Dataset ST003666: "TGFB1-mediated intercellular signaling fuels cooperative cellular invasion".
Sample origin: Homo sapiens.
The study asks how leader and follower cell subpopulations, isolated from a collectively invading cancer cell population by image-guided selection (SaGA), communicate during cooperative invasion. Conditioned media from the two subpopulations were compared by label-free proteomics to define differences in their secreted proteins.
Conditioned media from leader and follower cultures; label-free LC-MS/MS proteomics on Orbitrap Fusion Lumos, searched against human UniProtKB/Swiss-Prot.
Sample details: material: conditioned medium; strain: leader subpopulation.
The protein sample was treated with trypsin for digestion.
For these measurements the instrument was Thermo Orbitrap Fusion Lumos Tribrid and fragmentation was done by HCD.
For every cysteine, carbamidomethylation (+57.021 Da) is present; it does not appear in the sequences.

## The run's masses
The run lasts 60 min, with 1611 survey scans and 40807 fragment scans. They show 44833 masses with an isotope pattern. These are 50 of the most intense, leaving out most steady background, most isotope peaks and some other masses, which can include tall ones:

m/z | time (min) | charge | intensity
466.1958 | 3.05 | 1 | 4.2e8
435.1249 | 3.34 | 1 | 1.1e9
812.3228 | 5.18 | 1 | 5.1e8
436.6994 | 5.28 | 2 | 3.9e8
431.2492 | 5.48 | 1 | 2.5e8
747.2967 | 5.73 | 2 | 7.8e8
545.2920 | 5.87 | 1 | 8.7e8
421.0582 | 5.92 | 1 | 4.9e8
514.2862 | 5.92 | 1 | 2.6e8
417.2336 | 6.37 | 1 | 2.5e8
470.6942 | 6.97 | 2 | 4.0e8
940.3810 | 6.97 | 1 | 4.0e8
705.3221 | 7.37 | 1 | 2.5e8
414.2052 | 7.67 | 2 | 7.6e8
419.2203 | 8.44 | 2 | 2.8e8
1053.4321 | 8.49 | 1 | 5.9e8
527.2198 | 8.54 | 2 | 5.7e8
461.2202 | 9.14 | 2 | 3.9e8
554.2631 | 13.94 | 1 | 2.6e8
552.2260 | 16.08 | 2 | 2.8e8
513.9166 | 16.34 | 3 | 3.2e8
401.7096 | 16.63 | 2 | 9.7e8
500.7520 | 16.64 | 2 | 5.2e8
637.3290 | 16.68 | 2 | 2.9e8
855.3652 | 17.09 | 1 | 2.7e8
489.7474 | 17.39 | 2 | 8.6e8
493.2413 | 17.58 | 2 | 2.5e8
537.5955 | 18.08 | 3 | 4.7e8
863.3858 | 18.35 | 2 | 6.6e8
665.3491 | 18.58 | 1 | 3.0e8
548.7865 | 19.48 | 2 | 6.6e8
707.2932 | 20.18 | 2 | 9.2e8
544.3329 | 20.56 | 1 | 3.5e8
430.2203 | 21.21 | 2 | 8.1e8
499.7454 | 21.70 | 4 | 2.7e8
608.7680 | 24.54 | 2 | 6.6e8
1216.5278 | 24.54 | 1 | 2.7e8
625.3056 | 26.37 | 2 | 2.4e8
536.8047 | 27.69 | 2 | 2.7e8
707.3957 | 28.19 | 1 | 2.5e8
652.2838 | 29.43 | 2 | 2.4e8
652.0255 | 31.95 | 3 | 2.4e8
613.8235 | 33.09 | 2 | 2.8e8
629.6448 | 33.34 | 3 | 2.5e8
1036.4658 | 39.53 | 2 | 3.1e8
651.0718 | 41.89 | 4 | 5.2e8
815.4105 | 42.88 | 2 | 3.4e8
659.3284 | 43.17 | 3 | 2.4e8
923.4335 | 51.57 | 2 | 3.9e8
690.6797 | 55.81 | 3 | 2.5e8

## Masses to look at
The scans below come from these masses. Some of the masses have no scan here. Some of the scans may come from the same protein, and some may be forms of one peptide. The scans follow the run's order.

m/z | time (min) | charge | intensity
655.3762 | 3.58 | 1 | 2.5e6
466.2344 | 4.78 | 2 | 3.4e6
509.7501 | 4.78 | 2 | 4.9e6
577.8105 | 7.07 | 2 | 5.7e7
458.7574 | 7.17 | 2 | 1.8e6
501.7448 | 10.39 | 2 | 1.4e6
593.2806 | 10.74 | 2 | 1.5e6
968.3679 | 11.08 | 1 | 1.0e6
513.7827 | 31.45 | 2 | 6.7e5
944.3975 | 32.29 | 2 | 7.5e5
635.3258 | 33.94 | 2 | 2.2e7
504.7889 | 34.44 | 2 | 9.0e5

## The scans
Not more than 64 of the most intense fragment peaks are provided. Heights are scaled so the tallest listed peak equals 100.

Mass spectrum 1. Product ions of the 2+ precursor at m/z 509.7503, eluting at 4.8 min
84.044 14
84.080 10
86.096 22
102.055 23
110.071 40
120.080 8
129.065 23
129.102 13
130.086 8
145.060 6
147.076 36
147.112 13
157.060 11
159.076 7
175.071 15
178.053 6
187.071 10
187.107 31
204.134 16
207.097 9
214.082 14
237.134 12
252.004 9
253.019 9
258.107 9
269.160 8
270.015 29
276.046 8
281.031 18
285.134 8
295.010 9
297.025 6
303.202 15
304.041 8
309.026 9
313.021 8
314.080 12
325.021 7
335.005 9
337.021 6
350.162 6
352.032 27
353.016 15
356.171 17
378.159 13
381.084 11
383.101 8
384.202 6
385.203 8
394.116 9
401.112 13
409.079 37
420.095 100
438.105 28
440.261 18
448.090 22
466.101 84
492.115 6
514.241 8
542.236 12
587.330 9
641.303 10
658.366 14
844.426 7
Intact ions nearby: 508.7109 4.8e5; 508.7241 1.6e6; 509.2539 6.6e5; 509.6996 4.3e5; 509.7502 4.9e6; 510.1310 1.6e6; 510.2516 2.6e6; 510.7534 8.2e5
Best hit: SSGEAFHVGK, confident
Labelled peaks: 110.071 [H immonium] | 147.076 [a(2)] | 187.107 [y(2)-NH3] | 102.055 [E immonium] | 440.261 [y(4)] | 356.171 [int. AFH] | 204.134 [y(2)] | 175.071 [b(2)] | 303.202 [y(3)] | 658.366 [y(6)] | 214.082 [b(3)-H2O] | 84.044 [E-H2O immonium] | 129.102 [y(1)-H2O] | 147.112 [y(1)] | 157.060 [b(2)-H2O] | 84.080 [K-NH3 immonium] | 587.330 [y(5)] | 258.107 [int. GEA] | 385.203 [y(7)-H2O^2] | 130.086 [y(1)-NH3] | 120.080 [F immonium] | 844.426 [y(8)] | 384.202 [int. FHV]

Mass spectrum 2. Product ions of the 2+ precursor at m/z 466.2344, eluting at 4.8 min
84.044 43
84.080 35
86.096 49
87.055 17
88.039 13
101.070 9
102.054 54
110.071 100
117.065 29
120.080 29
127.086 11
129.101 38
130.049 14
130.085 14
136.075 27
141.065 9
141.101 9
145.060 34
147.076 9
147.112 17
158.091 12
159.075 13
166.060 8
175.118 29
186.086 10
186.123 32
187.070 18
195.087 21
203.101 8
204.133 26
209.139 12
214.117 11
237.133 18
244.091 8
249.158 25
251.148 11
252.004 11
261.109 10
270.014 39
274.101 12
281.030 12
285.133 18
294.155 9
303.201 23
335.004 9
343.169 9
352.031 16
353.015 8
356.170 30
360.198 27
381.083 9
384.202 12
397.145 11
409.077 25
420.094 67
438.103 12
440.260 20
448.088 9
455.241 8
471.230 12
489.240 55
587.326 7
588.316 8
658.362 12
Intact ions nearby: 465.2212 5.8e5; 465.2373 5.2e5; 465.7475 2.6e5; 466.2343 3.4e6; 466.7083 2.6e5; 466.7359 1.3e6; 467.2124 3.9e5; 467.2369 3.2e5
Compared with scan 1, this peptide measures about 87.03 Da lighter. The two peak together, so the shorter may have broken off the longer in the ion source. Recurring here: that scan's y(1), y(2), y(3), y(4), y(5) and y(6).
Best hit: SGEAFHVGK, confident
Labelled peaks: 110.071 [H immonium] | 102.054 [E immonium] | 84.044 [E-H2O immonium] | 129.101 [y(1)-H2O] | 84.080 [K-NH3 immonium] | 145.060 [b(2)] | 186.123 [y(2)-H2O] | 356.170 [int. AFH] | 120.080 [F immonium] | 117.065 [a(2)] | 204.133 [y(2)] | 303.201 [y(3)] | 440.260 [y(4)] | 147.112 [y(1)] | 130.085 [y(1)-NH3] | 274.101 [b(3)] | 384.202 [int. FHV] | 658.362 [y(6)] | 294.155 [int. HVG] | 455.241 [int. AFHV] | 587.326 [y(5)]

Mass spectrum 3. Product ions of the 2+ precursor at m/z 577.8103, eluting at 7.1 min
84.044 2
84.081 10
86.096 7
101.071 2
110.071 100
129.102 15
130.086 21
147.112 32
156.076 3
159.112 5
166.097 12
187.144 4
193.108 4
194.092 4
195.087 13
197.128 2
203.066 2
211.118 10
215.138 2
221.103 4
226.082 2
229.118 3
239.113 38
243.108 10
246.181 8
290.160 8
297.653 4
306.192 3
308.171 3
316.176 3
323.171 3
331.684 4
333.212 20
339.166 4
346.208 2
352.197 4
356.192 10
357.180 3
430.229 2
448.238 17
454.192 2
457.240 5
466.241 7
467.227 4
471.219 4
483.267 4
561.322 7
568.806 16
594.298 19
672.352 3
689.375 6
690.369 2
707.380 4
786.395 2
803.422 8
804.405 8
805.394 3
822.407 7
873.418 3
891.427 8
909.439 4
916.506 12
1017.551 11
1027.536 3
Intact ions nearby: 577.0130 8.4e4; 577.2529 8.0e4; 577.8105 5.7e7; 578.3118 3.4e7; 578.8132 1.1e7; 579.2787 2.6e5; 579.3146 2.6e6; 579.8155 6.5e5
Best hit: HTLNQIDSVK, confident
Labelled peaks: 110.071 [H immonium] | 239.113 [b(2)] | 147.112 [y(1)] | 130.086 [y(1)-NH3] | 333.212 [y(3)] | 594.298 [b(5)] | 448.238 [y(4)] | 568.806 [prec-H2O^2] | 129.102 [y(1)-H2O] | 916.506 [y(8)] | 1017.551 [y(9)] | 243.108 [int. NQ] | 356.192 [int. LNQ] | 211.118 [a(2)] | 84.081 [K-NH3 immonium] | 891.427 [b(8)-H2O] | 246.181 [y(2)] | 803.422 [y(7)] | 86.096 [L/I immonium] | 561.322 [y(5)] | 822.407 [b(7)] | 466.241 [b(4)] | 689.375 [y(6)] | 457.240 [int. TLNQ] | 221.103 [b(2)-H2O] | 909.439 [b(8)] | 707.380 [b(6)] | 187.144 [int. TL-CO] | 297.653 [b(5)^2] | 352.197 [b(3)] | 471.219 [int. NQID] | 229.118 [int. ID] | 672.352 [y(6)-NH3] | 786.395 [y(7)-NH3] | 197.128 [int. TL-H2O] | 84.044 [Q-NH3 immonium] | 101.071 [Q immonium] | 203.066 [int. DS] | 430.229 [y(4)-H2O] | 215.138 [int. TL]

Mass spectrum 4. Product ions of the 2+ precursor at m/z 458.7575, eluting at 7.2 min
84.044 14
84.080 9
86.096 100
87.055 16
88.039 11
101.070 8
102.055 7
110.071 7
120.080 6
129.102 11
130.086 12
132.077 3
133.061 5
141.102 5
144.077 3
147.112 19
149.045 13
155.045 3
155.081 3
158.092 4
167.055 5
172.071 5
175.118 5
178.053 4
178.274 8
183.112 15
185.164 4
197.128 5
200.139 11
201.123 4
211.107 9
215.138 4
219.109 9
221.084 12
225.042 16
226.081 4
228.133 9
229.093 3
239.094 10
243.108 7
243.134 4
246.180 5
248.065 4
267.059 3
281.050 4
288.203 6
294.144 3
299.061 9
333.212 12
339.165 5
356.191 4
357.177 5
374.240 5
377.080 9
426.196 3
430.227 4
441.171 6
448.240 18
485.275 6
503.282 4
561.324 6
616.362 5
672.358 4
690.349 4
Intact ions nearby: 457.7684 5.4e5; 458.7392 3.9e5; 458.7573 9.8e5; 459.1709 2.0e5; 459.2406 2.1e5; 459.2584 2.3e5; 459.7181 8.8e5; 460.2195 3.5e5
Against scan 3, this peptide measures about 238.11 Da lighter. The peaks in common include that scan's y(1), y(2), y(3), y(4) and y(5). Shifted by that mass: scan 3's b(4) to 228.133 (b(2) here), b(5) to 356.191 (b(3) here).
Best hit: LNQIDSVK, confident
Labelled peaks: 86.096 [L/I immonium] | 147.112 [y(1)] | 448.240 [y(4)] | 87.055 [N immonium] | 84.044 [Q-NH3 immonium] | 333.212 [y(3)] | 130.086 [y(1)-NH3] | 129.102 [y(1)-H2O] | 88.039 [D immonium] | 200.139 [a(2)] | 211.107 [b(2)-NH3] | 228.133 [b(2)] | 84.080 [K-NH3 immonium] | 101.070 [Q immonium] | 561.324 [y(5)] | 339.165 [b(3)-NH3] | 357.177 [int. QID] | 246.180 [y(2)] | 356.191 [b(3)] | 672.358 [y(6)-NH3] | 430.227 [y(4)-H2O]

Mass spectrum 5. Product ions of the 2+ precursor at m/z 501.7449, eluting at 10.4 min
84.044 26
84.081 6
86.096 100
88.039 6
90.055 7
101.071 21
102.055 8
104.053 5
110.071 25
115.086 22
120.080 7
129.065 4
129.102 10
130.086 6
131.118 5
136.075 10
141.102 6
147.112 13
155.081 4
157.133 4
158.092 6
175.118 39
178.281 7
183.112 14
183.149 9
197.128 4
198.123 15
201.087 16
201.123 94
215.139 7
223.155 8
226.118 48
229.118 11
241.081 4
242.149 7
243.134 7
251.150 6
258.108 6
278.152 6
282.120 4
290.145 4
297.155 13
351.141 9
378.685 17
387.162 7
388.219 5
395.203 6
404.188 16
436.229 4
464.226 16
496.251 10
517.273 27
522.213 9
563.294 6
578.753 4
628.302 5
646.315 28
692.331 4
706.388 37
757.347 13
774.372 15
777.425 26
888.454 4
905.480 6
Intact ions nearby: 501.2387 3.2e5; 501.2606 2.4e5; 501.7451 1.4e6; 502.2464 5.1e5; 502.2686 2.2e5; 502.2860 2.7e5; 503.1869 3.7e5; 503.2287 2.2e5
Best hit: DLQELNDR, confident
Labelled peaks: 86.096 [L/I immonium] | 201.123 [a(2)] | 175.118 [y(1)] | 646.315 [y(5)] | 517.273 [y(4)] | 84.044 [E-H2O immonium] | 101.071 [Q immonium] | 378.685 [y(6)-H2O^2] | 404.188 [y(3)] | 774.372 [y(6)] | 757.347 [y(6)-NH3] | 229.118 [b(2)] | 102.055 [E immonium] | 387.162 [y(3)-NH3] | 243.134 [int. EL] | 242.149 [int. LQ] | 215.139 [int. EL-CO] | 88.039 [a(1)] | 158.092 [y(1)-NH3] | 258.108 [int. QE] | 628.302 [y(5)-H2O] | 290.145 [y(2)]

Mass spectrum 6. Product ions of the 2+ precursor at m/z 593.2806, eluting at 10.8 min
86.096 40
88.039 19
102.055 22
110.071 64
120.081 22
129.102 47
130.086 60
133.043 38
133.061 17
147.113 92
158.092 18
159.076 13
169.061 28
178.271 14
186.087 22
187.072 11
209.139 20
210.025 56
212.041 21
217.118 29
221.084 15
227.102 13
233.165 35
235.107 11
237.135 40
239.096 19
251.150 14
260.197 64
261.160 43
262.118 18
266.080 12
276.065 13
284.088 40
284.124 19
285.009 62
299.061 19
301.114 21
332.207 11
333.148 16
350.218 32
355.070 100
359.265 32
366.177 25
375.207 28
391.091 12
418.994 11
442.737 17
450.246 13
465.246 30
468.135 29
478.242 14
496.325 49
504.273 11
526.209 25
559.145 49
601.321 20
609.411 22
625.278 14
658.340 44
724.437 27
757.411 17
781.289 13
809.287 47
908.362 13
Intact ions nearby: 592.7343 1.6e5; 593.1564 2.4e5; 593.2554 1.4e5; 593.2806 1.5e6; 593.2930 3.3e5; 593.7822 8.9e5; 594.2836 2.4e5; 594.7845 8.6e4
Best hit: EGDCDIHVLK, confident
Labelled peaks: 147.113 [y(1)] | 110.071 [H immonium] | 260.197 [y(2)] | 130.086 [y(1)-NH3] | 496.325 [y(4)] | 559.145 [b(5)-H2O] | 129.102 [y(1)-H2O] | 809.287 [b(7)-H2O] | 86.096 [L/I immonium] | 284.088 [b(3)-H2O] | 133.043 [C(cam) immonium] | 359.265 [y(3)] | 350.218 [int. IHV] | 465.246 [int. DIHV] | 169.061 [b(2)-H2O] | 724.437 [y(6)] | 526.209 [int. CDIH] | 366.177 [int. DIH] | 102.055 [a(1)] | 609.411 [y(5)] | 88.039 [D immonium] | 442.737 [y(7)^2] | 908.362 [b(8)-H2O] | 159.076 [a(2)] | 391.091 [int. DCD] | 187.072 [b(2)]

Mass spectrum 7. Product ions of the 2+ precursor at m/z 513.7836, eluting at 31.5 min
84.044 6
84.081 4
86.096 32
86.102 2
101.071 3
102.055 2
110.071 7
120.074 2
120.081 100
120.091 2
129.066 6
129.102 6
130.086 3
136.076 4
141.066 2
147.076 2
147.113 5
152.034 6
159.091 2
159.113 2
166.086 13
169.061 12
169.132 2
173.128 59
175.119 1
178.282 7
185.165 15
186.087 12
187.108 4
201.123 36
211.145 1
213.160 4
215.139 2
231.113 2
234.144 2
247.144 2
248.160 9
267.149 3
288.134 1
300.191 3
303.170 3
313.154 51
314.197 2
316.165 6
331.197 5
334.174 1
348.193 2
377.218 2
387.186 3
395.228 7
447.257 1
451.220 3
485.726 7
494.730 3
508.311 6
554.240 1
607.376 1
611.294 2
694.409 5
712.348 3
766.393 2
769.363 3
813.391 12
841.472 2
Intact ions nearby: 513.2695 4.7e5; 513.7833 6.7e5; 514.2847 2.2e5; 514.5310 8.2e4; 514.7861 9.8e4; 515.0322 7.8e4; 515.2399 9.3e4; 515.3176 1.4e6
Best hit: GQFSVLFTK, confident
Labelled peaks: 120.081 [F immonium] | 86.096 [L/I immonium] | 186.087 [b(2)] | 169.061 [b(2)-NH3] | 248.160 [y(2)] | 395.228 [y(3)] | 508.311 [y(4)] | 84.044 [Q-NH3 immonium] | 316.165 [int. FSV-H2O] | 129.102 [y(1)-H2O] | 147.113 [y(1)] | 694.409 [y(6)] | 84.081 [K-NH3 immonium] | 101.071 [Q immonium] | 130.086 [y(1)-NH3] | 300.191 [int. SVL] | 841.472 [y(7)] | 377.218 [y(3)-H2O] | 447.257 [int. FSVL] | 607.376 [y(5)] | 334.174 [int. FSV]

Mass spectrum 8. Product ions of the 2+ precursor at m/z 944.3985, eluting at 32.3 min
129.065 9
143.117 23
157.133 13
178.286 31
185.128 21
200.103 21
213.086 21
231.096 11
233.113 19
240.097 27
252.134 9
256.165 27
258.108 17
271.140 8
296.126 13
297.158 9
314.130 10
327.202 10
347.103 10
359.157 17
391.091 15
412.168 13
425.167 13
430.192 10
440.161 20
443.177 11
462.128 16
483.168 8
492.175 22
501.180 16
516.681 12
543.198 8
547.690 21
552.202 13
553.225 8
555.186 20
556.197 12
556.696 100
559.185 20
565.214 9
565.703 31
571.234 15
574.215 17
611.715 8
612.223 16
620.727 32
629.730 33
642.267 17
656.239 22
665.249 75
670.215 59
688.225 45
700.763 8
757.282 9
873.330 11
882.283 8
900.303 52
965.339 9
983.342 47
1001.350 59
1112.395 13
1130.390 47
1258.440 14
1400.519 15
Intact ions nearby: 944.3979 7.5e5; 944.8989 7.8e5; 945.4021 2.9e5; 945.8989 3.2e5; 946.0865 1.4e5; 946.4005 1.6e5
Best hit: EPACDDPDTEQAALAAVD, fairly confident
Labelled peaks: 1001.350 [b(9)] | 670.215 [b(6)-H2O] | 900.303 [b(8)] | 1130.390 [b(10)] | 983.342 [b(9)-H2O] | 688.225 [b(6)] | 256.165 [int. AAL] | 555.186 [b(5)-H2O] | 440.161 [b(4)-H2O] | 559.185 [int. PACDD] | 233.113 [y(2)] | 359.157 [int. TEQ] | 462.128 [int. ACDD] | 1400.519 [b(13)] | 391.091 [int. CDD] | 571.234 [int. PDTEQ] | 1258.440 [b(11)] | 1112.395 [b(10)-H2O] | 443.177 [int. PDTE] | 430.192 [int. TEQA] | 347.103 [int. ACD] | 327.202 [int. AALA] | 271.140 [int. QAA] | 882.283 [b(8)-H2O]

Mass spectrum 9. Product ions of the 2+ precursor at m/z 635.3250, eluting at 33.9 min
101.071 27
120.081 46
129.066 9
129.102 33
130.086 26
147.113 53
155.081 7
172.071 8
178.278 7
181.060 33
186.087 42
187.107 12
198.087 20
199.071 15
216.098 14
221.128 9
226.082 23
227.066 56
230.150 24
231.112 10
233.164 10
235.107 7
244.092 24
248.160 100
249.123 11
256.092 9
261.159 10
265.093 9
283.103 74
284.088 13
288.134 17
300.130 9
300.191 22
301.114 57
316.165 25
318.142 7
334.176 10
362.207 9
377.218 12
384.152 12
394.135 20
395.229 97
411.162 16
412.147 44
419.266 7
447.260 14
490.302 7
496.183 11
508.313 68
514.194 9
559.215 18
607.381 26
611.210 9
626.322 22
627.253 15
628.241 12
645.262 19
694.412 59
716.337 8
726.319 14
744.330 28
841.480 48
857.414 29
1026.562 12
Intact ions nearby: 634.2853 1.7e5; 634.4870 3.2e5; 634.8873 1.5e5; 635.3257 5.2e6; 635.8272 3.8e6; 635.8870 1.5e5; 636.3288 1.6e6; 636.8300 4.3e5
Relative to scan 7, this peptide measures about 243.08 Da heavier. The peaks in common include that scan's y(1), y(2), y(3), y(4), y(5), y(6) and y(7).
Best hit: QDGQFSVLFTK, confident
Labelled peaks: 248.160 [y(2)] | 395.229 [y(3)] | 283.103 [b(3)-H2O] | 508.313 [y(4)] | 694.412 [y(6)] | 301.114 [b(3)] | 227.066 [b(2)-NH3] | 147.113 [y(1)] | 841.480 [y(7)] | 120.081 [F immonium] | 412.147 [b(4)-NH3] | 186.087 [int. GQ] | 129.102 [y(1)-H2O] | 857.414 [b(8)-H2O] | 744.330 [b(7)-H2O] | 101.071 [a(1)] | 607.381 [y(5)] | 130.086 [y(1)-NH3] | 316.165 [int. FSV-H2O] | 244.092 [b(2)] | 230.150 [y(2)-H2O] | 226.082 [b(2)-H2O] | 300.191 [int. SVL] | 626.322 [prec-H2O^2] | 645.262 [b(6)-H2O] | 559.215 [b(5)-NH3] | 411.162 [b(4)-H2O] | 216.098 [a(2)] | 447.260 [int. FSVL] | 284.088 [b(3)-NH3] | 377.218 [y(3)-H2O] | 187.107 [int. SV] | 1026.562 [y(9)] | 249.123 [int. FT] | 231.112 [int. FT-H2O] | 233.164 [int. LF-CO] | 334.176 [int. FSV] | 261.159 [int. LF] | 221.128 [int. FT-CO] | 362.207 [int. LFT] | 235.107 [int. FS] | 490.302 [y(4)-H2O]

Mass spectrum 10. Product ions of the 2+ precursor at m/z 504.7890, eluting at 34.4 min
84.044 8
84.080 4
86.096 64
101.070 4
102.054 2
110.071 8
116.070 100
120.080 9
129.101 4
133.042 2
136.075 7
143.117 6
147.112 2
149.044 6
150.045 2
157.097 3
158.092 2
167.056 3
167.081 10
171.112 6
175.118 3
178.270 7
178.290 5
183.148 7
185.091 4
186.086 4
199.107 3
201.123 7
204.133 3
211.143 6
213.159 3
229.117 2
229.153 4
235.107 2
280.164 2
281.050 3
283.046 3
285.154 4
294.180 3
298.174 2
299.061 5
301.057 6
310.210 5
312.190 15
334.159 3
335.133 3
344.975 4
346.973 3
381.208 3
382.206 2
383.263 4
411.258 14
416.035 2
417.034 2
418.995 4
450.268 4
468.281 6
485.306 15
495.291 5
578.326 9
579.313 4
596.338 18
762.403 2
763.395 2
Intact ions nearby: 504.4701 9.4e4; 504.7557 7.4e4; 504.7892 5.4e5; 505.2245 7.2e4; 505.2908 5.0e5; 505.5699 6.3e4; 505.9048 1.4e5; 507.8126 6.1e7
Best hit: TPIVGQPSIP, confident
Labelled peaks: 116.070 [y(1)] | 86.096 [L/I immonium] | 596.338 [b(6)] | 312.190 [b(3)] | 411.258 [b(4)] | 167.081 [int. PS-H2O] | 578.326 [b(6)-H2O] | 84.044 [Q-NH3 immonium] | 201.123 [int. SI] | 211.143 [y(2)-H2O] | 171.112 [a(2)] | 468.281 [b(5)] | 495.291 [int. PIVGQ] | 310.210 [int. PIV] | 229.153 [y(2)] | 285.154 [int. VGQ] | 579.313 [b(6)-NH3] | 450.268 [b(5)-H2O] | 101.070 [Q immonium] | 185.091 [int. PS] | 186.086 [int. GQ] | 129.101 [int. VG-CO] | 383.263 [a(4)] | 157.097 [int. VG] | 213.159 [int. IV] | 294.180 [b(3)-H2O] | 199.107 [b(2)] | 762.403 [b(8)-H2O] | 763.395 [b(8)-NH3] | 298.174 [y(3)-H2O] | 158.092 [int. GQ-CO] | 382.206 [int. VGQP]

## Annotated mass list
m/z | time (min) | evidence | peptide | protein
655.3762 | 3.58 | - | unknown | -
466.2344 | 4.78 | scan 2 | SGEAFHVGK | AHSG of Bos taurus, a contaminant
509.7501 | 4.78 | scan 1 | SSGEAFHVGK | AHSG of Bos taurus, a contaminant
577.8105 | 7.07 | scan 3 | HTLNQIDSVK | AHSG of Bos taurus, a contaminant
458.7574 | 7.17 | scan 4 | LNQIDSVK | AHSG of Bos taurus, a contaminant
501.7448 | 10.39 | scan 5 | DLQELNDR | LMNA
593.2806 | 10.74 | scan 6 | EGDCDIHVLK | AHSG of Bos taurus, a contaminant
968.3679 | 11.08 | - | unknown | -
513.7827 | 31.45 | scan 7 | GQFSVLFTK | AHSG of Bos taurus, a contaminant
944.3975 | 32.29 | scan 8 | EPACDDPDTEQAALAAVD | AHSG of Bos taurus, a contaminant
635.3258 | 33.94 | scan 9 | QDGQFSVLFTK | AHSG of Bos taurus, a contaminant
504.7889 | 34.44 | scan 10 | TPIVGQPSIP | AHSG of Bos taurus, a contaminant

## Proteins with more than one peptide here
- Scans 1, 2, 3, 4, 6, 7, 8, 9 and 10: 9 peptides of Alpha-2-HS-glycoprotein (AHSG, P12763, Bos taurus), a common contaminant. These scans cover residues 29-46, 58-67, 111-131 and 324-343 of its 359 residues.